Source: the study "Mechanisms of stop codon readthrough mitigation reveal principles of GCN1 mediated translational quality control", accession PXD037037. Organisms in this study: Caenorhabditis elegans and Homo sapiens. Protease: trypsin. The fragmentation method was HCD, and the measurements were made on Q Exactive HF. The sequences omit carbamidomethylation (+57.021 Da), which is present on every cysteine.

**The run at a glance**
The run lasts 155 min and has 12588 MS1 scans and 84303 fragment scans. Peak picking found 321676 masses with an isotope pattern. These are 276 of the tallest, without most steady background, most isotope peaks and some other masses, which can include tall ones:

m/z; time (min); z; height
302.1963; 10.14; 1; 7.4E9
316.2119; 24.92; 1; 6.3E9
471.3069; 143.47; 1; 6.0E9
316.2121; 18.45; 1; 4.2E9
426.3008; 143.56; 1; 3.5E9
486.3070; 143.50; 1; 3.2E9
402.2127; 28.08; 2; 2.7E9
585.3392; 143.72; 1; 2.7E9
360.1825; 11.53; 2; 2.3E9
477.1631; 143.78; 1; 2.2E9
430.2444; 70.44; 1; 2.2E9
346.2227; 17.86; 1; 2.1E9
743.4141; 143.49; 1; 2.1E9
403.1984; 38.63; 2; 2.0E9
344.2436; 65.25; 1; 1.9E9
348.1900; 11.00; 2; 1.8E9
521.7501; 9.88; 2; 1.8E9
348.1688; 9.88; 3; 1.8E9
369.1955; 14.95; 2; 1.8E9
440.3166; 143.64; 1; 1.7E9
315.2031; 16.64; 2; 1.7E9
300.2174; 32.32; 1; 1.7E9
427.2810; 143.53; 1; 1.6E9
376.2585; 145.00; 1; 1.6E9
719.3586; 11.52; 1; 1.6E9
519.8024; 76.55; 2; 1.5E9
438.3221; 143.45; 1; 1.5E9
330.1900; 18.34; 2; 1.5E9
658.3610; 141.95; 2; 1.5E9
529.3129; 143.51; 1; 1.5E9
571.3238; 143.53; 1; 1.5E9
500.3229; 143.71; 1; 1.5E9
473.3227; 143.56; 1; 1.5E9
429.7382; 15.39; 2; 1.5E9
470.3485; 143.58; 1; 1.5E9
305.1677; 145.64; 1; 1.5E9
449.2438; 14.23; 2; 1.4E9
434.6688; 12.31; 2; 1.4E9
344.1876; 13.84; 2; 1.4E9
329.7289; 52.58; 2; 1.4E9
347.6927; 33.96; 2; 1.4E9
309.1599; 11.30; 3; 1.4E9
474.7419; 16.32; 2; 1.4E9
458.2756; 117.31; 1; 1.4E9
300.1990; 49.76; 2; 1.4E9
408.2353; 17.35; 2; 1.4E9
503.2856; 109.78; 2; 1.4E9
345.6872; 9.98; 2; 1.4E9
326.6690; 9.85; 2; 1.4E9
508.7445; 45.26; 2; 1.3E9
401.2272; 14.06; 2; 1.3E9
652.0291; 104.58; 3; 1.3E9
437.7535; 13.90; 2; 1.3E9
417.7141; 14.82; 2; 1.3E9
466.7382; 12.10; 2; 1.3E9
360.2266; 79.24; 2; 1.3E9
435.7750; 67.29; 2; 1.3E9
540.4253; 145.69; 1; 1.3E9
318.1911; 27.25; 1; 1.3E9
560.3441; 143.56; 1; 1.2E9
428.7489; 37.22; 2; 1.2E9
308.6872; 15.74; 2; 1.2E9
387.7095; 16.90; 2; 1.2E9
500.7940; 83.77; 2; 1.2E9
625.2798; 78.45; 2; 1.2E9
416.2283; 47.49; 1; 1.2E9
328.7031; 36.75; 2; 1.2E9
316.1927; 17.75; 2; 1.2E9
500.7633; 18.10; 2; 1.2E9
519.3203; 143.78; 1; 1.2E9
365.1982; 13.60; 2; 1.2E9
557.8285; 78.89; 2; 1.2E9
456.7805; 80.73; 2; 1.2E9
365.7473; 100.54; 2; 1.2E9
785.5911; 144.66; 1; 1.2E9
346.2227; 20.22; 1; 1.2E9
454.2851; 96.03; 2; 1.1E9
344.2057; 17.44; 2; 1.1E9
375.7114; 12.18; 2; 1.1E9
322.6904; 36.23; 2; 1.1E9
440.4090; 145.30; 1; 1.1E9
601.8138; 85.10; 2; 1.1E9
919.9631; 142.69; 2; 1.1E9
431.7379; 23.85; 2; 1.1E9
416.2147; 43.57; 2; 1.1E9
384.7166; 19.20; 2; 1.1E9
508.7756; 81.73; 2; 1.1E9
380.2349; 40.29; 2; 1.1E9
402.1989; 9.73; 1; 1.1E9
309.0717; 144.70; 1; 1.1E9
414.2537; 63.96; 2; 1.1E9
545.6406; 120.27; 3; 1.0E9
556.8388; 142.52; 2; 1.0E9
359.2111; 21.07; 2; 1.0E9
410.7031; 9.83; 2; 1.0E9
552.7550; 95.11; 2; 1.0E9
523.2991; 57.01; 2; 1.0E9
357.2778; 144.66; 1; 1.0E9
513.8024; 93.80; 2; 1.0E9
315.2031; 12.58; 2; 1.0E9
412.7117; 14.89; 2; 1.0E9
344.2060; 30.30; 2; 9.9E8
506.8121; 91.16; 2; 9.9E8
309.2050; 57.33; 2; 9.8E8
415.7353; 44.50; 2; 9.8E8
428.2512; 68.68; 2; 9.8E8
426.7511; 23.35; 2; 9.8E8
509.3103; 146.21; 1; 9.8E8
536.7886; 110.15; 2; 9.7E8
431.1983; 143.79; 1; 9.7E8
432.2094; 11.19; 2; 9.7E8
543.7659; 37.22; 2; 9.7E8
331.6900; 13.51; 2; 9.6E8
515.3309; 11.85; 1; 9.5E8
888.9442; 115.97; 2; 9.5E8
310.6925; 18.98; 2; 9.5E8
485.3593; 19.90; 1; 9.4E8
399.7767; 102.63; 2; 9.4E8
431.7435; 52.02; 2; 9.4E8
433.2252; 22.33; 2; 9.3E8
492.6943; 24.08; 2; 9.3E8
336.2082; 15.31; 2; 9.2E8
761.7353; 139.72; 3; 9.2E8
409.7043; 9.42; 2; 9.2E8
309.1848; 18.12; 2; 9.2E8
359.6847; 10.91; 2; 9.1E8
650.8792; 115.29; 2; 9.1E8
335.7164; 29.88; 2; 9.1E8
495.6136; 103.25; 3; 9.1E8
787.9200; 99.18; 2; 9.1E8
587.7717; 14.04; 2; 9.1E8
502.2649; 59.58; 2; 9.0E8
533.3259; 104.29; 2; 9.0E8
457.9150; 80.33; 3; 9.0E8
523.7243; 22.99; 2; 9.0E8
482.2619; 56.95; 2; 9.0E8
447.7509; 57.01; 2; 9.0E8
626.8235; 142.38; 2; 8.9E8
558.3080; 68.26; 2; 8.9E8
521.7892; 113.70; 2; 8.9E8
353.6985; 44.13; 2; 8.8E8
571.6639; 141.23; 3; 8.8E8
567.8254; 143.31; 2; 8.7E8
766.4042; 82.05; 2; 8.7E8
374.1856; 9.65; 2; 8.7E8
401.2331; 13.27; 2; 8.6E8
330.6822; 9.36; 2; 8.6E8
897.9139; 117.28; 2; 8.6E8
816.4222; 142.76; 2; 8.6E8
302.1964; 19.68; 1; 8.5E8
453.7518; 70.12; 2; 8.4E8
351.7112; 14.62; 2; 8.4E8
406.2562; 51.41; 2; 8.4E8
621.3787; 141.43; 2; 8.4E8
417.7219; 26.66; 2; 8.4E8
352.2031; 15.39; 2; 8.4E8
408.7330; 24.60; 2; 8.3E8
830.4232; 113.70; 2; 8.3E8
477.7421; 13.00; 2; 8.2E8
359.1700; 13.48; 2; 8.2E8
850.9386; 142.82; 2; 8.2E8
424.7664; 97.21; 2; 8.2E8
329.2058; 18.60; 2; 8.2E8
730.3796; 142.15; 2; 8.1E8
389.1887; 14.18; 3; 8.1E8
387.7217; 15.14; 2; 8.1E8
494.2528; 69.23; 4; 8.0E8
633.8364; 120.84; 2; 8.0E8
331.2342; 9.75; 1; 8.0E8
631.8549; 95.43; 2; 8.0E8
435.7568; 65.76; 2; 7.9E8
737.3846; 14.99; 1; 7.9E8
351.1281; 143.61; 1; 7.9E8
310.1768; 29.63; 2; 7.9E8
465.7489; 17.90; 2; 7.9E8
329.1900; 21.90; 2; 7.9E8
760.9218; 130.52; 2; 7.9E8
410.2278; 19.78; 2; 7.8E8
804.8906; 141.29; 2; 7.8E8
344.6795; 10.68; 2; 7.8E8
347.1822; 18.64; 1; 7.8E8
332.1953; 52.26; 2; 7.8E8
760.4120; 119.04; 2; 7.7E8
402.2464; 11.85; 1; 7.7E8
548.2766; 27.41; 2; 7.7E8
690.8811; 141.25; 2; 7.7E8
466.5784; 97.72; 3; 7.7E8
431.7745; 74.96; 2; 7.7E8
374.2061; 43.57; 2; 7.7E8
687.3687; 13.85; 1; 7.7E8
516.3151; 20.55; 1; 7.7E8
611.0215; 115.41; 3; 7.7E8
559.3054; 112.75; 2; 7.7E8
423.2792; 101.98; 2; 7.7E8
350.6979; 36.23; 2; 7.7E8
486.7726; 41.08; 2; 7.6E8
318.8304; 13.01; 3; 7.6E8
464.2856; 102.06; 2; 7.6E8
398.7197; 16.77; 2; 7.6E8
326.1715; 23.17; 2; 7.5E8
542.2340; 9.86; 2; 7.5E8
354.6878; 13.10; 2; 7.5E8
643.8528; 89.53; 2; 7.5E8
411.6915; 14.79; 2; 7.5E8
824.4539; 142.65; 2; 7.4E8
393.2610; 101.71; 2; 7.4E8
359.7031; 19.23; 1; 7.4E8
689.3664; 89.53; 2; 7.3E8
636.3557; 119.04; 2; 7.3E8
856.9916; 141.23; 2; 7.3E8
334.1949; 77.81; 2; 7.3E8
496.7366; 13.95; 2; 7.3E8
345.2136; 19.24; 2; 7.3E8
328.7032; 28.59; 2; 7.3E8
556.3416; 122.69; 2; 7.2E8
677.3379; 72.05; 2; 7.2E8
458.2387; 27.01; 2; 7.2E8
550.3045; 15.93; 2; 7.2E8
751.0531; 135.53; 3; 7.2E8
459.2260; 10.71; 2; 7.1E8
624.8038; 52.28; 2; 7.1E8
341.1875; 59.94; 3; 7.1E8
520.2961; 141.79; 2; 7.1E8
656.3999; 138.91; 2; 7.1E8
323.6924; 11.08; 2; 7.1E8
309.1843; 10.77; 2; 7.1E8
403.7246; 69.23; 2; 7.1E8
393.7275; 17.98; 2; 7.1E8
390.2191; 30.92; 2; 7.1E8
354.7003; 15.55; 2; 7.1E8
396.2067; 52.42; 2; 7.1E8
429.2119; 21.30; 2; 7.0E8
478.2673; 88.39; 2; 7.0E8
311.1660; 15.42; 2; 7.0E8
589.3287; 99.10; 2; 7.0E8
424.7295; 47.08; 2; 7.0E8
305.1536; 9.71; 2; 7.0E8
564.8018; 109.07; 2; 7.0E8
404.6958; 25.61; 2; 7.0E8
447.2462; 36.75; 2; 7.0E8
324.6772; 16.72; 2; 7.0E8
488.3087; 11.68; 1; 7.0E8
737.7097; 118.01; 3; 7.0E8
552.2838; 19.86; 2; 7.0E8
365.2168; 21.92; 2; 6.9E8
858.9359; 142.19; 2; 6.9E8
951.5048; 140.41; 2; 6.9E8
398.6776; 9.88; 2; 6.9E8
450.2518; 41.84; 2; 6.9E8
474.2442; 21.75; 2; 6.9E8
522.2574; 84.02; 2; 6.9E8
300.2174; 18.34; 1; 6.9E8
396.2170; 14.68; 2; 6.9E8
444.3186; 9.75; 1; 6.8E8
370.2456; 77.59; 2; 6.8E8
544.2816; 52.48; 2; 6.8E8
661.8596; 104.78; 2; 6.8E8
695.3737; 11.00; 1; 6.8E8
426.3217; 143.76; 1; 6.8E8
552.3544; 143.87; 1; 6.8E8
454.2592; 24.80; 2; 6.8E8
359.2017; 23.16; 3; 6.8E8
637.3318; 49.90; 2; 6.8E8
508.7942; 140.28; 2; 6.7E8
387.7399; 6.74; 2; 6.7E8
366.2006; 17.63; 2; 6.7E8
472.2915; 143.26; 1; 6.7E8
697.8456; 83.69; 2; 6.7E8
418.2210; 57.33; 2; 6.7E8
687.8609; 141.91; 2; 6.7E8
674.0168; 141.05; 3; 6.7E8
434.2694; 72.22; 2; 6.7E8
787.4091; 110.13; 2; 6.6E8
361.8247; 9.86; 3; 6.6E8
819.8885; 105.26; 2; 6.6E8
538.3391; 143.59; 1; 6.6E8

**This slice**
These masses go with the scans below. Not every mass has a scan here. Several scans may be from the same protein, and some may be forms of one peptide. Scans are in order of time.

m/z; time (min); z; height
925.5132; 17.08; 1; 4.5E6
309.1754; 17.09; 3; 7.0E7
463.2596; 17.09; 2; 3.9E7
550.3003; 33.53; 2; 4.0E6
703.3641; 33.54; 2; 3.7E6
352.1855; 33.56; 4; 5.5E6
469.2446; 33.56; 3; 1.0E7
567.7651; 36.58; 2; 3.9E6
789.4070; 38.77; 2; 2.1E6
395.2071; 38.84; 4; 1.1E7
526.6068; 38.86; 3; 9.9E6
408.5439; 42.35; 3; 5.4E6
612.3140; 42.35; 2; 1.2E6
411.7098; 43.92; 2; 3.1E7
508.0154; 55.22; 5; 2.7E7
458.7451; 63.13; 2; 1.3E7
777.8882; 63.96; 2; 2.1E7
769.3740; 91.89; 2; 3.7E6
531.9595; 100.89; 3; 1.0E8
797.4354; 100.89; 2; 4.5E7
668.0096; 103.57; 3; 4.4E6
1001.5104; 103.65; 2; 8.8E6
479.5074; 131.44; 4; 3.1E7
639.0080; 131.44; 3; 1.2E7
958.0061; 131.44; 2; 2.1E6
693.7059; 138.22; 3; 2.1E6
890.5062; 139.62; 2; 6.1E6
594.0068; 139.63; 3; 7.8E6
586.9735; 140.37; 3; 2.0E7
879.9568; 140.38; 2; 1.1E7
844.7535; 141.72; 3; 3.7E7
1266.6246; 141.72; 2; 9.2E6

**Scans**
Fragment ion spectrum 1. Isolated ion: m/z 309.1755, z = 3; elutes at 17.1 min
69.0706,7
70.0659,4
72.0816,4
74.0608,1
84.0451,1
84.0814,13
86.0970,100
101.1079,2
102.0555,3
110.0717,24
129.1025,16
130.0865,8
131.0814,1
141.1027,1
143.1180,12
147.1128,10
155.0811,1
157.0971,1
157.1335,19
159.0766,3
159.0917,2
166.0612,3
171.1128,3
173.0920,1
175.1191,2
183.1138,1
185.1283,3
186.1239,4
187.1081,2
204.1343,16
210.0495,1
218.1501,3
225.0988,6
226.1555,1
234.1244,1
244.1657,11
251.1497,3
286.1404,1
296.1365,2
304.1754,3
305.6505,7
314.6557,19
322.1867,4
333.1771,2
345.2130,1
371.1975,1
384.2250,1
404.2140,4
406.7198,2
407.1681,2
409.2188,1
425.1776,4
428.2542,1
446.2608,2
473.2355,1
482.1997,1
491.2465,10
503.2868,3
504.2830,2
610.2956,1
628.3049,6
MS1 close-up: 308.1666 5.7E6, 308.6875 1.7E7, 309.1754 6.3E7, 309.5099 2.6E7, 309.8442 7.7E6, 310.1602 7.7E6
Peptide matches:
#1 IAIHSAEGK (99%)
Source protein: MICOS complex subunit MIC60-1 (immt-1, Q22505)
Identified fragments:
147.1128 y1
74.0608 y1^2
204.1343 y2
333.1771 y3
404.2140 y4
491.2465 y5
628.3049 y6
314.6557 y6^2
371.1975 y7^2
406.7198 y8^2
185.1283 b2
129.1025 y1-H2O
130.0865 y1-NH3
186.1239 y2-H2O
187.1081 y2-NH3
473.2355 y5-H2O
610.2956 y6-H2O
305.6505 y6-H2O^2
157.1335 a2
131.0814 internal-SA-CO
159.0766 internal-SA
225.0988 internal-HS
251.1497 internal-IH
296.1365 internal-HSA
322.1867 internal-AIH
409.2188 internal-AIHS
425.1776 internal-HSAE
84.0451 immonium E-H2O
84.0814 immonium K-NH3
86.0970 immonium L/I
101.1079 immonium K
102.0555 immonium E
110.0717 immonium H

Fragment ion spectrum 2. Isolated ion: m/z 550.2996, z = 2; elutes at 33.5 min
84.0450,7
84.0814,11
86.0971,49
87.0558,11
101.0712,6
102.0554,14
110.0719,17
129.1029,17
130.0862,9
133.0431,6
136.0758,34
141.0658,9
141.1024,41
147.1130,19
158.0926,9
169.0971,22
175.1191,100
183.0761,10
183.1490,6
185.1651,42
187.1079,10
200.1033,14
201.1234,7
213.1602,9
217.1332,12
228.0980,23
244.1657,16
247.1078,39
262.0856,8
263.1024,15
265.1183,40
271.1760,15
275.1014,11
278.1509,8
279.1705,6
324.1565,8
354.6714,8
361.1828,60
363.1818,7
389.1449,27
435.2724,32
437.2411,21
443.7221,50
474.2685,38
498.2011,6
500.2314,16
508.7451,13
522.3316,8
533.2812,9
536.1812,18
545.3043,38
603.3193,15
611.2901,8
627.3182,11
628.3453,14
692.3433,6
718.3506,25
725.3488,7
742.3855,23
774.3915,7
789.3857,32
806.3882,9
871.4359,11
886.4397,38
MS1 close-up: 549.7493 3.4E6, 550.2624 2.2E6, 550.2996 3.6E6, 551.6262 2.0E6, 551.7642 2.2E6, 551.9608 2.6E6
Peptide matches:
#1 VIPADNQSVR via the M+1 peak (99%)
Source protein: Mitochondrial thiamine pyrophosphate carrier (hpo-12, A3QMB9)
Identified fragments:
175.1191 y1
603.3193 y5
718.3506 y6
789.3857 y7
886.4397 y8
443.7221 y8^2
213.1602 b2
158.0926 y1-NH3
185.1651 a2
84.0450 immonium Q-NH3
86.0971 immonium L/I
87.0558 immonium N
101.0712 immonium Q

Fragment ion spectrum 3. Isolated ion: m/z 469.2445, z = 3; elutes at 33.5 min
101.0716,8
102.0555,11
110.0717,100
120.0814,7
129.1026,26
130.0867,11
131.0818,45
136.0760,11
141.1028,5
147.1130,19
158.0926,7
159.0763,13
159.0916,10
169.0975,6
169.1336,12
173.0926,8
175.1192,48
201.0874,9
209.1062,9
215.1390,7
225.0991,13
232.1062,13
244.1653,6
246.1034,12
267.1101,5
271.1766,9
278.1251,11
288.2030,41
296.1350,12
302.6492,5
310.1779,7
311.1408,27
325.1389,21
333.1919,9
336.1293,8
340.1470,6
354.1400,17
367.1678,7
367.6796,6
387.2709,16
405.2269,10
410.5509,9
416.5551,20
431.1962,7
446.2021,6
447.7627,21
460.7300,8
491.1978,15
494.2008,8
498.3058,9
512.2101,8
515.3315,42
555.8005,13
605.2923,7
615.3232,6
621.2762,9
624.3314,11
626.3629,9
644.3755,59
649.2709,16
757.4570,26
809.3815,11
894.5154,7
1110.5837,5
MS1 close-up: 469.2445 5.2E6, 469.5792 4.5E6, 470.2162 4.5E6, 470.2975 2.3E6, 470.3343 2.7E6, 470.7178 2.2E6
Peptide matches:
#1 SAHSEHLEQVIR (99%)
Source protein: MICOS complex subunit MIC60-1 (immt-1, Q22505)
Identified fragments:
175.1192 y1
288.2030 y2
387.2709 y3
515.3315 y4
644.3755 y5
757.4570 y6
894.5154 y7
447.7627 y7^2
1110.5837 y9
555.8005 y9^2
624.3314 y10^2
416.5551 y10^3
159.0763 b2
296.1350 b3
512.2101 b5
649.2709 b6
325.1389 b6^2
446.2021 b8^2
158.0926 y1-NH3
271.1766 y2-NH3
498.3058 y4-NH3
626.3629 y5-H2O
615.3232 y10-H2O^2
278.1251 b3-H2O
494.2008 b5-H2O
131.0818 a2
621.2762 a6
225.0991 internal-HS
267.1101 internal-EH
336.1293 internal-HSE-H2O
354.1400 internal-HSE
491.1978 internal-HSEH
101.0716 immonium Q
102.0555 immonium E
110.0717 immonium H

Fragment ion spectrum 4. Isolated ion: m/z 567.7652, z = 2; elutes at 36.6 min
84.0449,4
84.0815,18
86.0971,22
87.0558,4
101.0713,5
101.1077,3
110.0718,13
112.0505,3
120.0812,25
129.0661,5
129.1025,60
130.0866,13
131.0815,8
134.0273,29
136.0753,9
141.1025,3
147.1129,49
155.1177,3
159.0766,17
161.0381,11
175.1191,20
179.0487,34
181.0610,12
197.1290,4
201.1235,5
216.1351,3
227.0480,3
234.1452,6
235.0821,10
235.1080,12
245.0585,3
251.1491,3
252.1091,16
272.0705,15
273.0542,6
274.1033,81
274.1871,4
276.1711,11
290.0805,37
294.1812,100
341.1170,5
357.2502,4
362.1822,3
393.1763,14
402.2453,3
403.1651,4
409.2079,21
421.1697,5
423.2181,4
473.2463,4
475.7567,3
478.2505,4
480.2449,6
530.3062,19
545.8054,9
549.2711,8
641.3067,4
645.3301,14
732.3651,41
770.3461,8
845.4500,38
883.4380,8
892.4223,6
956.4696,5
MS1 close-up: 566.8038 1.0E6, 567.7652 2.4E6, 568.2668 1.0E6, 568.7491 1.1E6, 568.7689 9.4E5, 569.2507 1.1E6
Peptide matches:
#1 CQ[Deamidated]LSDQQVR (99%)
Source protein: MICOS complex subunit MIC60-1 (immt-1, Q22505)
Identified fragments:
175.1191 y1
274.1871 y2
402.2453 y3
530.3062 y4
645.3301 y5
732.3651 y6
845.4500 y7
290.0805 b2
403.1651 b3
956.4696 y8-H2O
272.0705 b2-H2O
273.0542 b2-NH3
84.0449 immonium Q-NH3
86.0971 immonium L/I
101.0713 immonium Q

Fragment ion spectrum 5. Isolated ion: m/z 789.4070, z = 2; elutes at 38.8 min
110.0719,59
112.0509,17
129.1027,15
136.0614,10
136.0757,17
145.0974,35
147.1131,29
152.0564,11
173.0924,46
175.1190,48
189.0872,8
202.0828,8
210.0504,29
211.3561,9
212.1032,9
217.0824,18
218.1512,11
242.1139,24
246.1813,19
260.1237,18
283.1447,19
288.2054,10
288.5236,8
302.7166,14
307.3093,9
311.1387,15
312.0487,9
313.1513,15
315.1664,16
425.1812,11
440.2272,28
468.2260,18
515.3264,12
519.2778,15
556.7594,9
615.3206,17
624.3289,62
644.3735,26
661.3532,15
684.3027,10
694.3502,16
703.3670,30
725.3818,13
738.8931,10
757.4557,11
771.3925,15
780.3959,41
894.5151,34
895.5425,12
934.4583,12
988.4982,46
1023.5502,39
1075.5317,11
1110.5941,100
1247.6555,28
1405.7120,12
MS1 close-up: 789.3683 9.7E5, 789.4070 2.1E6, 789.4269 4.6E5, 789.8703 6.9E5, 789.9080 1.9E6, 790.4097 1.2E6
Compared with scan 3, this peptide measures about 172.09 Da heavier. Shared peaks include that scan's y1, y2, y4, y5, y6, y7, y9 and y10^2. Shifted by that mass: scan 3's b3 to 468.2260 (b5 here), b5 to 684.3027 (b7 here).
Peptide matches:
#1 TASAHSEHLEQVIR (99%)
Source protein: MICOS complex subunit MIC60-1 (immt-1, Q22505)
Identified fragments:
175.1190 y1
288.2054 y2
515.3264 y4
644.3735 y5
757.4557 y6
894.5151 y7
1023.5502 y8
1110.5941 y9
1247.6555 y10
624.3289 y10^2
1405.7120 y12
703.3670 y12^2
738.8931 y13^2
173.0924 b2
260.1237 b3
468.2260 b5
684.3027 b7
615.3206 y10-H2O^2
694.3502 y12-H2O^2
242.1139 b3-H2O
313.1513 b4-H2O
145.0974 a2
440.2272 a5
780.3959 precursor-H2O^2
189.0872 internal-SE-CO
217.0824 internal-SE
425.1812 internal-AHSE
110.0719 immonium H
Further peaks fit a co-eluting peptide: TASENSPTEAAASDVK (2+, m/z 789.37): y1 147.1131, y2 246.1813, y5 519.2778, y7 661.3532, y10 988.4982, y11 1075.5317

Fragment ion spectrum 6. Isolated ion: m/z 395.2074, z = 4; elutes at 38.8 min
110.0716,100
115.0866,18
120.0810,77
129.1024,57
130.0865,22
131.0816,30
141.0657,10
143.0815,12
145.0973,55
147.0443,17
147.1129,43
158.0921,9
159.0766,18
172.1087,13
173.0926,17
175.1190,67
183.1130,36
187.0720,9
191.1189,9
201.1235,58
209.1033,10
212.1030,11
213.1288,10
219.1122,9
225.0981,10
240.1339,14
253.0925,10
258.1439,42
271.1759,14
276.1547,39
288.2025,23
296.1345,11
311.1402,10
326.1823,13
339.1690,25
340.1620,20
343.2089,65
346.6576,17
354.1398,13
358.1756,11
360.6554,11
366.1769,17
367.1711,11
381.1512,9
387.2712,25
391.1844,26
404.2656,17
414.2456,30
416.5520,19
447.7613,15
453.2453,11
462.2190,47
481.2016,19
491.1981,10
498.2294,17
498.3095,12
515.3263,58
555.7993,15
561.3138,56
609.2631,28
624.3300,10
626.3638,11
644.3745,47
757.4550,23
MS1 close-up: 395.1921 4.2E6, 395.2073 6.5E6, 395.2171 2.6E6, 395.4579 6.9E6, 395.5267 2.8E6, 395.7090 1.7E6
Same neutral mass as scan 5, at another charge and at about the same time. Shared peaks include that scan's b2, y1, y2, y4, y5, y6 and y10^2.
Peptide matches:
#1 TASAHSEHLEQVIR (99%)
Source protein: MICOS complex subunit MIC60-1 (immt-1, Q22505)
Identified fragments:
175.1190 y1
288.2025 y2
387.2712 y3
515.3263 y4
644.3745 y5
757.4550 y6
447.7613 y7^2
555.7993 y9^2
624.3300 y10^2
416.5520 y10^3
173.0926 b2
158.0921 y1-NH3
271.1759 y2-NH3
498.3095 y4-NH3
626.3638 y5-H2O
145.0973 a2
296.1345 internal-SAH
354.1398 internal-HSE
367.1711 internal-ASAH
491.1981 internal-HSEH
110.0716 immonium H

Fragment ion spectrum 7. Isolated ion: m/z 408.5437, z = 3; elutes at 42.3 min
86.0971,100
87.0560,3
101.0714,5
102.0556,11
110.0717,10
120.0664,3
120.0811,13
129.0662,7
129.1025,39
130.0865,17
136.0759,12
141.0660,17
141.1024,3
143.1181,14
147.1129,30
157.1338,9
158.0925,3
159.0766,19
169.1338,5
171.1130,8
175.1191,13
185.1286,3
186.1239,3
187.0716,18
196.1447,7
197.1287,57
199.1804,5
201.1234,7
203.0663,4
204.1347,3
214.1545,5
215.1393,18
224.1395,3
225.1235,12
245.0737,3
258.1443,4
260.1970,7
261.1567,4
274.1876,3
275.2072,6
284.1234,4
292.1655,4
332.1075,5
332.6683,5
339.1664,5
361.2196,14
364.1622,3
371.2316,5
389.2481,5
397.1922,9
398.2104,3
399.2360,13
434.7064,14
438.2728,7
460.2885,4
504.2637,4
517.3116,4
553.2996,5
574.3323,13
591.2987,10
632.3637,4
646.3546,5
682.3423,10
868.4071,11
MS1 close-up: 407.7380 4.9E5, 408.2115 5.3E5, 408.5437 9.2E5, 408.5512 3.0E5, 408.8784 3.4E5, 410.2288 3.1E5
Peptide matches:
#1 ELIGEEDYKK (99%)
Source protein: CAAX prenyl protease 1 homolog (fce-1, Q9XVE5)
Identified fragments:
147.1129 y1
275.2072 y2
438.2728 y3
553.2996 y4
682.3423 y5
868.4071 y7
434.7064 y7^2
129.1025 y1-H2O
130.0865 y1-NH3
332.6683 y5-H2O^2
397.1922 y6-H2O^2
225.1235 b2-H2O
102.0556 a1
215.1393 a2
86.0971 immonium L/I
136.0759 immonium Y

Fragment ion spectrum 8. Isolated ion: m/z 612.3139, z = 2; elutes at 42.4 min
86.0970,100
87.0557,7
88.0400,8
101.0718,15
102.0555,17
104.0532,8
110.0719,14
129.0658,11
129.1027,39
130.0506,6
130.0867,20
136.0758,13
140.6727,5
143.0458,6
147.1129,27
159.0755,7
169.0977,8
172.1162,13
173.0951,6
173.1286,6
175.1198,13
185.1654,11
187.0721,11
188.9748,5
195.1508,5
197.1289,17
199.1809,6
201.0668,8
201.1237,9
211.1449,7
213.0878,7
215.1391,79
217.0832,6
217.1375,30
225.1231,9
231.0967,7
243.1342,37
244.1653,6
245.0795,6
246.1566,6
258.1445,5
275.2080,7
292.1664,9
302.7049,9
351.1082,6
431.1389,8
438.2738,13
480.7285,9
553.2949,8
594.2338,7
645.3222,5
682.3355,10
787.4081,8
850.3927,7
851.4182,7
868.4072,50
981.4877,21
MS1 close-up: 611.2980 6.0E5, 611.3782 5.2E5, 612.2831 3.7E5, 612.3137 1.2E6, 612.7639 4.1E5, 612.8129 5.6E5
Same neutral mass as scan 7, in a different charge state and at about the same time. The peaks in common include scan 7's y1, y2, y3, y4, y5 and y7.
Peptide matches:
#1 ELIGEEDYKK (99%)
Source protein: CAAX prenyl protease 1 homolog (fce-1, Q9XVE5)
Identified fragments:
147.1129 y1
275.2080 y2
438.2738 y3
553.2949 y4
682.3355 y5
868.4072 y7
981.4877 y8
243.1342 b2
129.1027 y1-H2O
130.0867 y1-NH3
850.3927 y7-H2O
225.1231 b2-H2O
102.0555 a1
215.1391 a2
159.0755 internal-GE-CO
187.0721 internal-GE
217.0832 internal-ED-CO
245.0795 internal-ED
292.1664 internal-YK
431.1389 internal-GEED
86.0970 immonium L/I
88.0400 immonium D
136.0758 immonium Y

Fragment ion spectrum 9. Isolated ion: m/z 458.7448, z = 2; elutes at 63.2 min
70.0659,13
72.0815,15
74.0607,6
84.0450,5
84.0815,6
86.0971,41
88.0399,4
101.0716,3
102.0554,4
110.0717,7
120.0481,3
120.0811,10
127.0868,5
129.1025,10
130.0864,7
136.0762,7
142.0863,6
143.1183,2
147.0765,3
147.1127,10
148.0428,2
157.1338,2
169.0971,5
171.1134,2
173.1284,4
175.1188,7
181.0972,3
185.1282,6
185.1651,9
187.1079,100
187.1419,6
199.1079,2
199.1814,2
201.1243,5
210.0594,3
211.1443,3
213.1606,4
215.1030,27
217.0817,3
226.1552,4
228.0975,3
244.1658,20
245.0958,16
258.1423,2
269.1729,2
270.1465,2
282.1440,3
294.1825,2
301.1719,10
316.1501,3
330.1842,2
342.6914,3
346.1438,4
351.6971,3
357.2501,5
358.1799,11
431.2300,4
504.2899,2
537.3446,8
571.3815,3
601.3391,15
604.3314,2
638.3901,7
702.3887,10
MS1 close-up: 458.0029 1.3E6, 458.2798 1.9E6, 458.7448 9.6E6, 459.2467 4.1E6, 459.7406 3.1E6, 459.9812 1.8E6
Peptide matches:
#1 DVTPM[Oxidation]IPK (95%)
Source protein: MICOS complex subunit MIC60-1 (immt-1, Q22505)
Identified fragments:
147.1127 y1
244.1658 y2
357.2501 y3
504.2899 y4
601.3391 y5
301.1719 y5^2
702.3887 y6
351.6971 y6^2
215.1030 b2
316.1501 b3
129.1025 y1-H2O
130.0864 y1-NH3
226.1552 y2-H2O
269.1729 y5-CH4SO^2
638.3901 y6-CH4SO
342.6914 y6-H2O^2
88.0399 a1
187.1079 a2
171.1134 internal-TP-CO
173.1284 internal-VT-CO
181.0972 internal-TP-H2O
199.1079 internal-TP
201.1243 internal-VT
211.1443 internal-IP
245.0958 internal-PM[Oxidation]
346.1438 internal-TPM[Oxidation]
358.1799 internal-PM[Oxidation]I
70.0659 immonium P
72.0815 immonium V
74.0607 immonium T
84.0815 immonium K-NH3
86.0971 immonium L/I

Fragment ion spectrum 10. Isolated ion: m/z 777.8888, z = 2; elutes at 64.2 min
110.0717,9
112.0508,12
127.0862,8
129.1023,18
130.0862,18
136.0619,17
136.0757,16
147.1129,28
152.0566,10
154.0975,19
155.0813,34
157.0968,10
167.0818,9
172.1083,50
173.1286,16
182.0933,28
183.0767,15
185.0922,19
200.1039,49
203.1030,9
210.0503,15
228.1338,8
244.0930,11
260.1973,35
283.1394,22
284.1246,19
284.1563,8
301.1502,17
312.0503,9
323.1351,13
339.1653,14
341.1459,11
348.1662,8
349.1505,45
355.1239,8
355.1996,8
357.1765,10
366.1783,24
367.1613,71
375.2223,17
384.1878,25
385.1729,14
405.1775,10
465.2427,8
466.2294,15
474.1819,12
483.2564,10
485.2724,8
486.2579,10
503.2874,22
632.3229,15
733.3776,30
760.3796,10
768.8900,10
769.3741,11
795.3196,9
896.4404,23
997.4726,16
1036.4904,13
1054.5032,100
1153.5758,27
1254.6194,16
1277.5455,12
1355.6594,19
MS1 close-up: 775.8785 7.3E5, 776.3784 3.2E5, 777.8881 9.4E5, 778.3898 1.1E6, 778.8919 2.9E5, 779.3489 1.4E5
Peptide matches:
#1 QATTVGTYTEQDLK (99%)
Source protein: MICOS complex subunit MIC60-1 (immt-1, Q22505)
Identified fragments:
147.1129 y1
260.1973 y2
375.2223 y3
503.2874 y4
632.3229 y5
733.3776 y6
896.4404 y7
997.4726 y8
1054.5032 y9
1153.5758 y10
1254.6194 y11
1355.6594 y12
200.1039 b2
301.1502 b3
129.1023 y1-H2O
130.0862 y1-NH3
485.2724 y4-H2O
486.2579 y4-NH3
1036.4904 y9-H2O
182.0933 b2-H2O
183.0767 b2-NH3
283.1394 b3-H2O
284.1246 b3-NH3
384.1878 b4-H2O
385.1729 b4-NH3
483.2564 b5-H2O
1277.5455 b12-H2O
172.1083 a2
768.8900 precursor-H2O^2
769.3741 precursor-NH3^2
157.0968 internal-VG
185.0922 internal-TT-H2O
203.1030 internal-TT
244.0930 internal-QD
357.1765 internal-QDL
474.1819 internal-TEQD
136.0757 immonium Y

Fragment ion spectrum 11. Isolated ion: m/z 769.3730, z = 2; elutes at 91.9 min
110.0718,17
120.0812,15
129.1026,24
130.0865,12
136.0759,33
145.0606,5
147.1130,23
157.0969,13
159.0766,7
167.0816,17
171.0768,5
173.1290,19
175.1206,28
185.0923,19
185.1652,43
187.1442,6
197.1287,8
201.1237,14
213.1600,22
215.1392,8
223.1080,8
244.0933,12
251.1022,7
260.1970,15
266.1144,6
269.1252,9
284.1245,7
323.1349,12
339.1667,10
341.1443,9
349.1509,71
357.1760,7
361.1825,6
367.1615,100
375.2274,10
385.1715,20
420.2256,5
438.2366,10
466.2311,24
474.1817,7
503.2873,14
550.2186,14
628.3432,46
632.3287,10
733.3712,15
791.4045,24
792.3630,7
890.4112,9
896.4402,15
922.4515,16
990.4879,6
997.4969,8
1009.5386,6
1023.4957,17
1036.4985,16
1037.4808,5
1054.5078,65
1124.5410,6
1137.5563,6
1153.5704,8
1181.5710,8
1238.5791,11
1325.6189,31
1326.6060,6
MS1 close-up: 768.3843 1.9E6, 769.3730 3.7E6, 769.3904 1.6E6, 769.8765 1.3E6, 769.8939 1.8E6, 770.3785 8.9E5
Against scan 10, this peptide measures about 17.03 Da lighter. Recurring here: that scan's y2, y3, y4, y5, y6, y7, y9 and y10. Moved by the same mass: scan 10's b3 to 284.1245.
Peptide matches:
#1 [Gln->pyro-Glu]-QATTVGTYTEQDLK (99%)
Source protein: MICOS complex subunit MIC60-1 (immt-1, Q22505)
Identified fragments:
147.1130 y1
260.1970 y2
375.2274 y3
503.2873 y4
632.3287 y5
733.3712 y6
896.4402 y7
997.4969 y8
1054.5078 y9
1153.5704 y10
284.1245 b3
385.1715 b4
129.1026 y1-H2O
130.0865 y1-NH3
1036.4985 y9-H2O
1037.4808 y9-NH3
266.1144 b3-H2O
367.1615 b4-H2O
466.2311 b5-H2O
357.1760 a4
474.1817 internal-TEQD
136.0759 immonium Y

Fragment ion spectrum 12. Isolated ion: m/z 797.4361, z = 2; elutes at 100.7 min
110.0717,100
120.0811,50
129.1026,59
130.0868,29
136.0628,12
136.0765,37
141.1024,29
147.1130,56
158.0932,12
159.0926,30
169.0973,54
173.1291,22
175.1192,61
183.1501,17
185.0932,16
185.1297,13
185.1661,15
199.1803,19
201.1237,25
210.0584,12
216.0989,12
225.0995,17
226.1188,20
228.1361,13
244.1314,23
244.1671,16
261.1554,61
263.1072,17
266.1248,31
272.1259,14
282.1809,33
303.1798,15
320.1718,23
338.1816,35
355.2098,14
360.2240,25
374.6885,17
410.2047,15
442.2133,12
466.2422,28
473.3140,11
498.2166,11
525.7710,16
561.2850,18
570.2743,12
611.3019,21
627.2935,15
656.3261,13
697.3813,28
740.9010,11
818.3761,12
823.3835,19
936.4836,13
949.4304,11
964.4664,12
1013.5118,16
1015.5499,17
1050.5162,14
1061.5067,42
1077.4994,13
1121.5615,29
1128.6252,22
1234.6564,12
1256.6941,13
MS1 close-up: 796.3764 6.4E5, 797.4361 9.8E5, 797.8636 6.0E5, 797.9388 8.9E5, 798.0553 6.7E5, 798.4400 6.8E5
Peptide matches:
#1 LSHQLDEINALVNK (99%)
Source protein: MICOS complex subunit MIC60-1 (immt-1, Q22505)
Identified fragments:
147.1130 y1
261.1554 y2
360.2240 y3
473.3140 y4
1015.5499 y9
1128.6252 y10
1256.6941 y11
697.3813 y12^2
740.9010 y13^2
201.1237 b2
338.1816 b3
466.2422 b4
823.3835 b7
936.4836 b8
1050.5162 b9
525.7710 b9^2
1121.5615 b10
561.2850 b10^2
1234.6564 b11
129.1026 y1-H2O
130.0868 y1-NH3
244.1314 y2-NH3
320.1718 b3-H2O
173.1291 a2
185.1297 internal-AL
225.0995 internal-SH
228.1361 internal-IN
266.1248 internal-HQ
110.0717 immonium H

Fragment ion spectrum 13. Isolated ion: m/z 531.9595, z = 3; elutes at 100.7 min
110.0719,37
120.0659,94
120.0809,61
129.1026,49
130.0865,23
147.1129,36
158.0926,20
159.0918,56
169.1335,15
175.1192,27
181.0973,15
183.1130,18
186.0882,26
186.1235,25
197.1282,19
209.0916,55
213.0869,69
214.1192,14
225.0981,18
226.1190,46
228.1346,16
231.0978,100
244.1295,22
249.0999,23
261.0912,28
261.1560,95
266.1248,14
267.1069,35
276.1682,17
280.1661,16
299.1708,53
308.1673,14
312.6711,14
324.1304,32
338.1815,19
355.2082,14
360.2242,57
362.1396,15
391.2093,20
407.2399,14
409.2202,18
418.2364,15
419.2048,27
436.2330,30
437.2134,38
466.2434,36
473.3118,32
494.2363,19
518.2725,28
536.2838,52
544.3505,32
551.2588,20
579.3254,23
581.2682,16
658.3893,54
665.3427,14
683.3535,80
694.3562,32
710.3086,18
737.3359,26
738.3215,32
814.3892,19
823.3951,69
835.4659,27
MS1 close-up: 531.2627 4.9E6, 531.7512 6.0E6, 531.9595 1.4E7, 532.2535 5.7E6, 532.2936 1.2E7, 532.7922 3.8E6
Same neutral mass as scan 12, at another charge and at about the same time. Shared peaks include scan 12's b3, b4, b7, y1, y2, y3 and y4.
Peptide matches:
#1 LSHQLDEINALVNK (99%)
Source protein: MICOS complex subunit MIC60-1 (immt-1, Q22505)
Identified fragments:
147.1129 y1
261.1560 y2
360.2242 y3
473.3118 y4
544.3505 y5
658.3893 y6
338.1815 b3
466.2434 b4
579.3254 b5
694.3562 b6
823.3951 b7
129.1026 y1-H2O
130.0865 y1-NH3
244.1295 y2-NH3
183.1130 b2-H2O
299.1708 internal-INA
494.2363 internal-HQLD
110.0719 immonium H

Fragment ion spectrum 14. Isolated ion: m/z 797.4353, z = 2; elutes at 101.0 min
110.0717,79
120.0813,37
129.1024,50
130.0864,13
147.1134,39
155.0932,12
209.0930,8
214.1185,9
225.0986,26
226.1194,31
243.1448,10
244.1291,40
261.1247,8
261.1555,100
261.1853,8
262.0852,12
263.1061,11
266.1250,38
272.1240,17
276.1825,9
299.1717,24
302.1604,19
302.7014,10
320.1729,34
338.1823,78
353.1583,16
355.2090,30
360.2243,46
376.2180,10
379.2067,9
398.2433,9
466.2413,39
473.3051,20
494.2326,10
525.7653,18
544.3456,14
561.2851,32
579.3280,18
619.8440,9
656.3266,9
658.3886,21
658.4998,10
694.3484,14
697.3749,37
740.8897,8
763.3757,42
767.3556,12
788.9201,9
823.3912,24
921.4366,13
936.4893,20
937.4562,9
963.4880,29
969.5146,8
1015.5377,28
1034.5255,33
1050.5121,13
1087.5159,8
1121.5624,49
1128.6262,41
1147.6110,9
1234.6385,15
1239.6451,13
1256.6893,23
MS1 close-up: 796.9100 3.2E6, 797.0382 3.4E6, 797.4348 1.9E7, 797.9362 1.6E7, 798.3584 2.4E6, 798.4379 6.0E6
The same neutral mass as scan 13, in a different charge state and at about the same time. Shared peaks include that scan's b6, b7, y1, y2, y3, y4, y5 and y6.
Peptide matches:
#1 LSHQLDEINALVNK (99%)
Source protein: MICOS complex subunit MIC60-1 (immt-1, Q22505)
Identified fragments:
147.1134 y1
261.1555 y2
360.2243 y3
473.3051 y4
544.3456 y5
658.3886 y6
1015.5377 y9
1128.6262 y10
1256.6893 y11
697.3749 y12^2
740.8897 y13^2
338.1823 b3
466.2413 b4
579.3280 b5
694.3484 b6
823.3912 b7
936.4893 b8
1050.5121 b9
525.7653 b9^2
1121.5624 b10
561.2851 b10^2
1234.6385 b11
129.1024 y1-H2O
130.0864 y1-NH3
243.1448 y2-H2O
244.1291 y2-NH3
1239.6451 y11-NH3
619.8440 y11-H2O^2
320.1729 b3-H2O
788.9201 precursor-NH3^2
214.1185 internal-VN
225.0986 internal-SH
266.1250 internal-HQ
299.1717 internal-INA
353.1583 internal-SHQ
379.2067 internal-HQL
398.2433 internal-NALV
494.2326 internal-HQLD
110.0717 immonium H

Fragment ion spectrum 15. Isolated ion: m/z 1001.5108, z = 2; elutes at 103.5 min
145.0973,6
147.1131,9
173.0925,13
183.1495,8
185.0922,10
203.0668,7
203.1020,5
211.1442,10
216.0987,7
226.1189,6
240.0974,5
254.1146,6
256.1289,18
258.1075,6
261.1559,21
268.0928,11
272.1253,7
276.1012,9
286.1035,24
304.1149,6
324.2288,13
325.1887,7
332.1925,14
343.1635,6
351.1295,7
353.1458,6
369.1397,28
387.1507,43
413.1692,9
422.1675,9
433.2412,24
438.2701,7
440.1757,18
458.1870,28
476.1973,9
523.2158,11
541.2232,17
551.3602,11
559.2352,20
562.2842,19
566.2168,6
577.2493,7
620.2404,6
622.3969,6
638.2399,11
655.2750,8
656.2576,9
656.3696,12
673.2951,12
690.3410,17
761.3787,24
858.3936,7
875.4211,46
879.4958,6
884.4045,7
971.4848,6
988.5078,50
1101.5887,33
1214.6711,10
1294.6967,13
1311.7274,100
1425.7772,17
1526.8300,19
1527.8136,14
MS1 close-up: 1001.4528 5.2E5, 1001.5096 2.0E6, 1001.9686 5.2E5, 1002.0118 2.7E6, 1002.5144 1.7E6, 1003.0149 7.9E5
Peptide matches:
#1 DSTTATNPLLLNAQETANK (99%)
Source protein: MICOS complex subunit MIC60-1 (immt-1, Q22505)
Identified fragments:
147.1131 y1
261.1559 y2
332.1925 y3
433.2412 y4
562.2842 y5
690.3410 y6
761.3787 y7
875.4211 y8
988.5078 y9
1101.5887 y10
1214.6711 y11
1311.7274 y12
656.3696 y12^2
1425.7772 y13
1526.8300 y14
203.0668 b2
304.1149 b3
476.1973 b5
577.2493 b6
858.3936 y8-NH3
971.4848 y9-NH3
1294.6967 y12-NH3
286.1035 b3-H2O
387.1507 b4-H2O
458.1870 b5-H2O
559.2352 b6-H2O
884.4045 b9-NH3
145.0973 internal-TA-CO
173.0925 internal-TA
183.1495 internal-PL-CO
185.0922 internal-TT-H2O
203.1020 internal-TT
211.1442 internal-PL
216.0987 internal-TN
240.0974 internal-QE-H2O
258.1075 internal-QE
324.2288 internal-PLL
325.1887 internal-NPL
438.2701 internal-NPLL
551.3602 internal-PLLLN
622.3969 internal-PLLLNA

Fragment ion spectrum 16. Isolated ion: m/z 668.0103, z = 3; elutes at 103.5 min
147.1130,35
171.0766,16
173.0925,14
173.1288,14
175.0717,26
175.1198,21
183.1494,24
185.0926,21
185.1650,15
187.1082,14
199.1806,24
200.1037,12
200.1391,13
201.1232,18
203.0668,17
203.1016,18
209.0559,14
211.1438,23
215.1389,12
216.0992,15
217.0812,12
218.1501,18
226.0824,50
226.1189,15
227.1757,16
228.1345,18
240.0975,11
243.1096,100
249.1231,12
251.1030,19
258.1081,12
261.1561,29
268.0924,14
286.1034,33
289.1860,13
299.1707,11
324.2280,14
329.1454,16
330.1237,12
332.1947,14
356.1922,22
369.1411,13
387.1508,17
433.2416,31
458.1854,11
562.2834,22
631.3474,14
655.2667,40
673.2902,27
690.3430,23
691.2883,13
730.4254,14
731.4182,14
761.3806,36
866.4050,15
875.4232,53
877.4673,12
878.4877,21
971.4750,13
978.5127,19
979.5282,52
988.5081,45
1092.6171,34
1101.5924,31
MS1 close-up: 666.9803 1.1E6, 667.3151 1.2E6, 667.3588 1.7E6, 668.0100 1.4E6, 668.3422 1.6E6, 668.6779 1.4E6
Same neutral mass as scan 15, at another charge and at about the same time. Recurring here: scan 15's y3, y4, y5, y6, y7, y8, y9 and y10.
Peptide matches:
#1 DSTTATNPLLLNAQETANK (99%)
Source protein: MICOS complex subunit MIC60-1 (immt-1, Q22505)
Identified fragments:
147.1130 y1
261.1561 y2
332.1947 y3
433.2416 y4
562.2834 y5
690.3430 y6
761.3806 y7
875.4232 y8
988.5081 y9
1101.5924 y10
203.0668 b2
691.2883 b7
971.4750 y9-NH3
286.1034 b3-H2O
387.1508 b4-H2O
458.1854 b5-H2O
175.0717 a2
299.1707 internal-LNA
324.2280 internal-PLL
329.1454 internal-AQE

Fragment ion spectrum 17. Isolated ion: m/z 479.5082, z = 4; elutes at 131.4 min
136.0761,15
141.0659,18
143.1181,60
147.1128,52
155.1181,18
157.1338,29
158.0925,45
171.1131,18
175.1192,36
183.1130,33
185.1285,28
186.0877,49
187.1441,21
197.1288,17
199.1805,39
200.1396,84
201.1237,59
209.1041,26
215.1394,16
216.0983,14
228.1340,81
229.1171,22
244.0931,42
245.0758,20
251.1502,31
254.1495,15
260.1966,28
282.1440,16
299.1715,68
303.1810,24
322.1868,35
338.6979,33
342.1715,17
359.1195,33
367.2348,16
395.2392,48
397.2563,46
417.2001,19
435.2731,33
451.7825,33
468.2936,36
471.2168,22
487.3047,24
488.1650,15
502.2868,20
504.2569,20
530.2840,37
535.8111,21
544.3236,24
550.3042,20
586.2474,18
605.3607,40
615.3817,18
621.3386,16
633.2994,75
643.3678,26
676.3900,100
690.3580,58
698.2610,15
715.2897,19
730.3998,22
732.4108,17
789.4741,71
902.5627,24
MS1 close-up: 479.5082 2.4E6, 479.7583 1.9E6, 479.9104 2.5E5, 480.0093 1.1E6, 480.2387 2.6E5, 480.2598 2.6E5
Peptide matches:
#1 NLNEDELNALIAHAHLK (99%)
Source protein: MICOS complex subunit MIC60-1 (immt-1, Q22505)
Identified fragments:
147.1128 y1
260.1966 y2
397.2563 y3
468.2936 y4
303.1810 y5^2
676.3900 y6
338.6979 y6^2
789.4741 y7
395.2392 y7^2
902.5627 y8
451.7825 y8^2
487.3047 y9^2
544.3236 y10^2
228.1340 b2
471.2168 b4
586.2474 b5
715.2897 b6
535.8111 y10-NH3^2
698.2610 b6-NH3
200.1396 a2
157.1338 internal-AL-CO
158.0925 internal-NA-CO
185.1285 internal-AL
186.0877 internal-NA
209.1041 internal-AH
216.0983 internal-NE-CO
244.0931 internal-NE
245.0758 internal-ED
251.1502 internal-HL
299.1715 internal-LNA
322.1868 internal-IAH
359.1195 internal-NED
417.2001 internal-AHAH
435.2731 internal-LIAH
488.1650 internal-NEDE

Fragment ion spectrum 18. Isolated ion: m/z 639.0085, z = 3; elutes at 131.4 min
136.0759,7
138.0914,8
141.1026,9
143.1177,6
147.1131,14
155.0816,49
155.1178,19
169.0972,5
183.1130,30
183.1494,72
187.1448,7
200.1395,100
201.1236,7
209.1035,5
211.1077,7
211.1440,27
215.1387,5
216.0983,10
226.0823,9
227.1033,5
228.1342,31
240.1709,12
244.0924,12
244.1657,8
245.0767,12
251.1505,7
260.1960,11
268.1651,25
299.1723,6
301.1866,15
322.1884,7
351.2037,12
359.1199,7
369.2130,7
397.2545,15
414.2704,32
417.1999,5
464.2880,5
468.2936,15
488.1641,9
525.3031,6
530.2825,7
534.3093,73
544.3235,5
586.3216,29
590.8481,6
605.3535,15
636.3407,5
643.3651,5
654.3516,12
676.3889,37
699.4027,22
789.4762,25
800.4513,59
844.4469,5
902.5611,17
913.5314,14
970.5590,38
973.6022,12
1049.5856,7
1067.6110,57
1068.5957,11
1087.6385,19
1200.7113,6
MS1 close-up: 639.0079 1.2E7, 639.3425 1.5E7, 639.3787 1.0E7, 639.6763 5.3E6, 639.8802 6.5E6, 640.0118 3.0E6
The same neutral mass as scan 17, in a different charge state and at about the same time. The peaks in common include that scan's y1, y2, y3, y4, y6, y7, y8 and y10^2.
Peptide matches:
#1 NLNEDELNALIAHAHLK (99%)
Source protein: MICOS complex subunit MIC60-1 (immt-1, Q22505)
Identified fragments:
147.1131 y1
260.1960 y2
397.2545 y3
468.2936 y4
605.3535 y5
676.3889 y6
789.4762 y7
902.5611 y8
973.6022 y9
1087.6385 y10
544.3235 y10^2
1200.7113 y11
844.4469 y15^2
228.1342 b2
211.1077 b2-NH3
200.1395 a2
299.1723 internal-LNA
322.1884 internal-IAH
359.1199 internal-NED
417.1999 internal-AHAH
488.1641 internal-NEDE

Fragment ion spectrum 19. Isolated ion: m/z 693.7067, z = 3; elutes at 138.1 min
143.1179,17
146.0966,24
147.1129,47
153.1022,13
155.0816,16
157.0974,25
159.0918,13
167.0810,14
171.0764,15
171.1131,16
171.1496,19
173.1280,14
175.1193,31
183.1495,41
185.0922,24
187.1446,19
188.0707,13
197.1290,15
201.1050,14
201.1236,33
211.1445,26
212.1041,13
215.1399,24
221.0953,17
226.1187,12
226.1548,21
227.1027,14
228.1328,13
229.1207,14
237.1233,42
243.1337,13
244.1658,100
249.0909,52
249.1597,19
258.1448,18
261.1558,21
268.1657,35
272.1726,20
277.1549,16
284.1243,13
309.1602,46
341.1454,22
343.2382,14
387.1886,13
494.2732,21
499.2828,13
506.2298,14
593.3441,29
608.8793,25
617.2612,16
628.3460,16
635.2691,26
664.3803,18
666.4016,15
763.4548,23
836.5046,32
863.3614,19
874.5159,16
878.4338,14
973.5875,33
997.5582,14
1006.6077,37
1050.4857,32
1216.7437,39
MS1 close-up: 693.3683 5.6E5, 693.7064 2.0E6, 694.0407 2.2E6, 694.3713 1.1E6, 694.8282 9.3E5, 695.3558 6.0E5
Peptide matches:
#1 M[Oxidation]TTGVEPMPLGIGLSHVVPK (99%)
Source protein: Small ribosomal subunit protein uS5m (mrps-5, Q93425)
Identified fragments:
147.1129 y1
244.1658 y2
343.2382 y3
666.4016 y6
836.5046 y8
1006.6077 y10
1216.7437 y12
608.8793 y12^2
249.0909 b2
506.2298 b5
635.2691 b6
863.3614 b8
226.1548 y2-H2O
185.0922 b2-CH4SO
617.2612 b6-H2O
221.0953 a2
228.1328 internal-GIG
258.1448 internal-TGV
268.1657 internal-PLG
387.1886 internal-TGVE

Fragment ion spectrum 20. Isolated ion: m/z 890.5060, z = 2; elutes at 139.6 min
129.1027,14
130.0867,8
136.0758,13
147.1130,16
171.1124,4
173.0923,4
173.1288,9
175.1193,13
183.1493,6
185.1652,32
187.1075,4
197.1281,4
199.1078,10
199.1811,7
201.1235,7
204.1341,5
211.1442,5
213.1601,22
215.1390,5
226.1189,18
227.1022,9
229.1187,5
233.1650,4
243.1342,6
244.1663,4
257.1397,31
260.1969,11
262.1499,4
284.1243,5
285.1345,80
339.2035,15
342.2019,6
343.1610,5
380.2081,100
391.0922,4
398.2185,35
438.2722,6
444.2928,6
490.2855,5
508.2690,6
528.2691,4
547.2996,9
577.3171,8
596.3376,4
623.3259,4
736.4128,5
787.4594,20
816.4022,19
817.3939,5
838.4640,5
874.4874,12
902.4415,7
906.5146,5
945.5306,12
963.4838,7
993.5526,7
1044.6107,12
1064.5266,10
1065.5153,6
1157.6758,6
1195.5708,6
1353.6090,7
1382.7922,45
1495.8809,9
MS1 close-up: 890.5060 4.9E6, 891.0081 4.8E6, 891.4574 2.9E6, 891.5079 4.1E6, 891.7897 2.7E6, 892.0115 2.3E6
Peptide matches:
#1 HFLPQIVASPISTELK (99%)
Source protein: Small ribosomal subunit protein uS5m (mrps-5, Q93425)
Identified fragments:
147.1130 y1
260.1969 y2
490.2855 y4
577.3171 y5
787.4594 y7
874.4874 y8
945.5306 y9
1044.6107 y10
1157.6758 y11
1382.7922 y13
1495.8809 y14
285.1345 b2
398.2185 b3
623.3259 b5
736.4128 b6
906.5146 b8
993.5526 b9
129.1027 y1-H2O
130.0867 y1-NH3
380.2081 b3-H2O
257.1397 a2
171.1124 internal-VA
173.1288 internal-IS-CO
183.1493 internal-LP-CO
185.1652 internal-IV-CO
201.1235 internal-IS
211.1442 internal-LP
213.1601 internal-IV
215.1390 internal-EL-CO
226.1189 internal-PQ
243.1342 internal-EL
339.2035 internal-LPQ
438.2722 internal-PQIV
528.2691 internal-PISTE
596.3376 internal-PQIVAS

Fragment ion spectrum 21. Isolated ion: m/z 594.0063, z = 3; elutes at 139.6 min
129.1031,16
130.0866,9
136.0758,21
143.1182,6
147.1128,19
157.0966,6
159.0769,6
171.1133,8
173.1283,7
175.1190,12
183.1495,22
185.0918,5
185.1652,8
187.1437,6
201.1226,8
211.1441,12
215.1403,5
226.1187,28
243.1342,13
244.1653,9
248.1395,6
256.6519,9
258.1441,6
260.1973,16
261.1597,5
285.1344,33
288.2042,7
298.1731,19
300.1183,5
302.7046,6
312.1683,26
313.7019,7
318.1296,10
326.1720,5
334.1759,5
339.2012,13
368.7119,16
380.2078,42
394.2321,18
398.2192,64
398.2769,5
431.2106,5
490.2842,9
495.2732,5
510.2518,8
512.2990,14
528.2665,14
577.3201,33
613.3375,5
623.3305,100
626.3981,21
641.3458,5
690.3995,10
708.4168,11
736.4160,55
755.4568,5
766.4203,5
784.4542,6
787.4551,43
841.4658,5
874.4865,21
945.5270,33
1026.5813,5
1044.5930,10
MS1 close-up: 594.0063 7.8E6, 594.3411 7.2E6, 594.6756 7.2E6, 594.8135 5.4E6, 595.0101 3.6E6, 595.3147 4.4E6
The same neutral mass as scan 20, in a different charge state and at about the same time. Shared peaks include scan 20's y1, y2, y4, y5, y7, y8, y9 and y10.
Peptide matches:
#1 HFLPQIVASPISTELK (99%)
Source protein: Small ribosomal subunit protein uS5m (mrps-5, Q93425)
Identified fragments:
147.1128 y1
260.1973 y2
490.2842 y4
577.3201 y5
690.3995 y6
787.4551 y7
394.2321 y7^2
874.4865 y8
945.5270 y9
1044.5930 y10
285.1344 b2
398.2192 b3
495.2732 b4
248.1395 b4^2
623.3305 b5
312.1683 b5^2
736.4160 b6
368.7119 b6^2
129.1031 y1-H2O
130.0866 y1-NH3
1026.5813 y10-H2O
380.2078 b3-H2O
708.4168 a6
143.1182 internal-VA-CO
157.0966 internal-SP-CO
159.0769 internal-AS
171.1133 internal-VA
173.1283 internal-IS-CO
183.1495 internal-LP-CO
185.0918 internal-SP
201.1226 internal-IS
211.1441 internal-LP
215.1403 internal-EL-CO
226.1187 internal-PQ
243.1342 internal-EL
258.1441 internal-VAS
261.1597 internal-FL
300.1183 internal-STE-H2O
318.1296 internal-STE
339.2012 internal-LPQ
431.2106 internal-ISTE
528.2665 internal-PISTE

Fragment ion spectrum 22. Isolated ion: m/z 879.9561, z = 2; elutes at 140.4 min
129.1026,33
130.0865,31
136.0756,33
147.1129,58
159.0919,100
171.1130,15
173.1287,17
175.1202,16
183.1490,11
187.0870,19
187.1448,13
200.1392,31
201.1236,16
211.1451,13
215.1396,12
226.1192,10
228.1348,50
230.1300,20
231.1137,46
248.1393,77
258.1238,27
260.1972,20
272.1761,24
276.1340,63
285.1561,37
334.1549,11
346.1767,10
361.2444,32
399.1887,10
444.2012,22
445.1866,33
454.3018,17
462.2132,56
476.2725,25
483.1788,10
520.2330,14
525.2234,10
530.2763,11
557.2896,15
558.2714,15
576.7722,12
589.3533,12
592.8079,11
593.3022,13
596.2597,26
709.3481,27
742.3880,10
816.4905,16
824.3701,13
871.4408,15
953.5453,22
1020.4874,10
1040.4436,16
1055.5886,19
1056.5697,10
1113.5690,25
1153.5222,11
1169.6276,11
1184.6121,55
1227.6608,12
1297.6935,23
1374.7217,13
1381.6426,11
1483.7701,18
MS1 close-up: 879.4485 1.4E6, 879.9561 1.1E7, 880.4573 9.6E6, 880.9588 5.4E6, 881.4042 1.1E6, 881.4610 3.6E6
Peptide matches:
#1 QFWIACHNLIDTLK (99%)
Source protein: MICOS complex subunit MIC60-1 (immt-1, Q22505)
Identified fragments:
147.1129 y1
260.1972 y2
361.2444 y3
476.2725 y4
589.3533 y5
816.4905 y7
953.5453 y8
1113.5690 y9
557.2896 y9^2
1184.6121 y10
592.8079 y10^2
1297.6935 y11
1483.7701 y12
742.3880 y12^2
276.1340 b2
462.2132 b3
129.1026 y1-H2O
130.0865 y1-NH3
258.1238 b2-H2O
444.2012 b3-H2O
445.1866 b3-NH3
558.2714 b4-NH3
1040.4436 b8-NH3
520.2330 b8-H2O^2
1153.5222 b9-NH3
576.7722 b9-H2O^2
1381.6426 b11-NH3
248.1393 a2
871.4408 precursor-NH3^2
187.1448 internal-TL-CO
200.1392 internal-NL-CO
215.1396 internal-TL
228.1348 internal-NL
334.1549 internal-FW
483.1788 internal-ACHN
525.2234 internal-CHNL
159.0919 immonium W

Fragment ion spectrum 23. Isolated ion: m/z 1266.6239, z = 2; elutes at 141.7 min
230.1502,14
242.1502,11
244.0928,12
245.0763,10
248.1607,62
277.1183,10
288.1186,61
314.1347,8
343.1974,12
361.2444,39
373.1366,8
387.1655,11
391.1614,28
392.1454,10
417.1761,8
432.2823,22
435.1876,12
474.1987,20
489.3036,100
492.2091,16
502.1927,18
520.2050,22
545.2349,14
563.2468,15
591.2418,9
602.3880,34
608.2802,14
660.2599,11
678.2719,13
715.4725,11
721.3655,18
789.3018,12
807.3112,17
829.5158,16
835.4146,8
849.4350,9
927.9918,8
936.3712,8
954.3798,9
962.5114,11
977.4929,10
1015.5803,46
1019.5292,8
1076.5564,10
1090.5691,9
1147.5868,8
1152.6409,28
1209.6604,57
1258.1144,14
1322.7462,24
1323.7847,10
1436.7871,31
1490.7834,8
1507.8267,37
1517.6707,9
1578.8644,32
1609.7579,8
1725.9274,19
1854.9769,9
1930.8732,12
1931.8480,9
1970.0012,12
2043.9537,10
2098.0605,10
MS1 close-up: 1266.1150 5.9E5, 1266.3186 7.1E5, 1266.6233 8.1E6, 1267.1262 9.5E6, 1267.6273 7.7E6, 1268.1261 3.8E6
Peptide matches:
#1 SAEFGADEFAANLGHGENLIGALTK (99%)
Source protein: CAAX prenyl protease 1 homolog (fce-1, Q9XVE5)
Identified fragments:
248.1607 y2
361.2444 y3
432.2823 y4
489.3036 y5
602.3880 y6
715.4725 y7
829.5158 y8
1015.5803 y10
1152.6409 y11
1209.6604 y12
1322.7462 y13
1436.7871 y14
1507.8267 y15
1578.8644 y16
1725.9274 y17
1854.9769 y18
927.9918 y18^2
1970.0012 y19
2098.0605 y21
288.1186 b3
435.1876 b4
492.2091 b5
563.2468 b6
678.2719 b7
807.3112 b8
954.3798 b9
1517.6707 b15
1930.8732 b19
2043.9537 b20
230.1502 y2-H2O
417.1761 b4-H2O
474.1987 b5-H2O
545.2349 b6-H2O
660.2599 b7-H2O
789.3018 b8-H2O
936.3712 b9-H2O
1258.1144 precursor-NH3^2
242.1502 internal-IGA
244.0928 internal-EN
245.0763 internal-DE
277.1183 internal-EF
343.1974 internal-GALT
373.1366 internal-GADE
391.1614 internal-FGAD
392.1454 internal-DEF

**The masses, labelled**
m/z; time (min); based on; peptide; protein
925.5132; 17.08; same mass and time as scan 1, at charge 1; IAIHSAEGK; immt-1
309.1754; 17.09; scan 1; IAIHSAEGK; immt-1
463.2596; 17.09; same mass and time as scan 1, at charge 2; IAIHSAEGK; immt-1
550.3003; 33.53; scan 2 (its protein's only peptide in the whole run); VIPADNQSVR via the M+1 peak; hpo-12 (rests on one peptide)
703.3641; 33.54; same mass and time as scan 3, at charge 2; SAHSEHLEQVIR; immt-1
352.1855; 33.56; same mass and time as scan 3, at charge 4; SAHSEHLEQVIR; immt-1
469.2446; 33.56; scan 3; SAHSEHLEQVIR; immt-1
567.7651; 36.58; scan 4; CQ[Deamidated]LSDQQVR; immt-1
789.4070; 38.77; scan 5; TASAHSEHLEQVIR; immt-1
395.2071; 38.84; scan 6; TASAHSEHLEQVIR; immt-1
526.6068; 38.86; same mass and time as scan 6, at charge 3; TASAHSEHLEQVIR; immt-1
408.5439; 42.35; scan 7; ELIGEEDYKK; fce-1
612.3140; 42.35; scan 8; ELIGEEDYKK; fce-1
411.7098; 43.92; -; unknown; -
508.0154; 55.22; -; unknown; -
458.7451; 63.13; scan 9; DVTPM[Oxidation]IPK; immt-1
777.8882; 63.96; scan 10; QATTVGTYTEQDLK; immt-1
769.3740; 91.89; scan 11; [Gln->pyro-Glu]-QATTVGTYTEQDLK; immt-1
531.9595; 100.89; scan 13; LSHQLDEINALVNK; immt-1
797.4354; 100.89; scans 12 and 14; LSHQLDEINALVNK; immt-1
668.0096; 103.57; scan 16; DSTTATNPLLLNAQETANK; immt-1
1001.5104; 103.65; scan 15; DSTTATNPLLLNAQETANK; immt-1
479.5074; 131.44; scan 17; NLNEDELNALIAHAHLK; immt-1
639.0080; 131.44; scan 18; NLNEDELNALIAHAHLK; immt-1
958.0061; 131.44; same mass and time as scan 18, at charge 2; NLNEDELNALIAHAHLK; immt-1
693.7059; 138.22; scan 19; M[Oxidation]TTGVEPMPLGIGLSHVVPK; mrps-5
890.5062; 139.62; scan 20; HFLPQIVASPISTELK; mrps-5
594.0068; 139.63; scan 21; HFLPQIVASPISTELK; mrps-5
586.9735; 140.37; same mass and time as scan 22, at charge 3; QFWIACHNLIDTLK; immt-1
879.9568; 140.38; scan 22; QFWIACHNLIDTLK; immt-1
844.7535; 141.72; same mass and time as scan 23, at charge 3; SAEFGADEFAANLGHGENLIGALTK; fce-1
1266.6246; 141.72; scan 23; SAEFGADEFAANLGHGENLIGALTK; fce-1

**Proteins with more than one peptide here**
- Scans 1, 3, 4, 5, 6, 9, 10, 11, 12, 13, 14, 15, 16, 17, 18 and 22: 10 peptides of MICOS complex subunit MIC60-1 (immt-1, Q22505). These scans cover residues 143-150, 169-177, 252-284, 325-341, 347-355, 416-429, 487-500 and 543-556 of its 679 residues.
- Scans 7, 8 and 23: 2 peptides of CAAX prenyl protease 1 homolog (fce-1, Q9XVE5). These scans cover residues 44-53 and 378-402 of its 442 residues.
- Scans 19, 20 and 21: 2 peptides of Small ribosomal subunit protein uS5m (mrps-5, Q93425). These scans cover residues 315-330 and 414-433 of its 436 residues.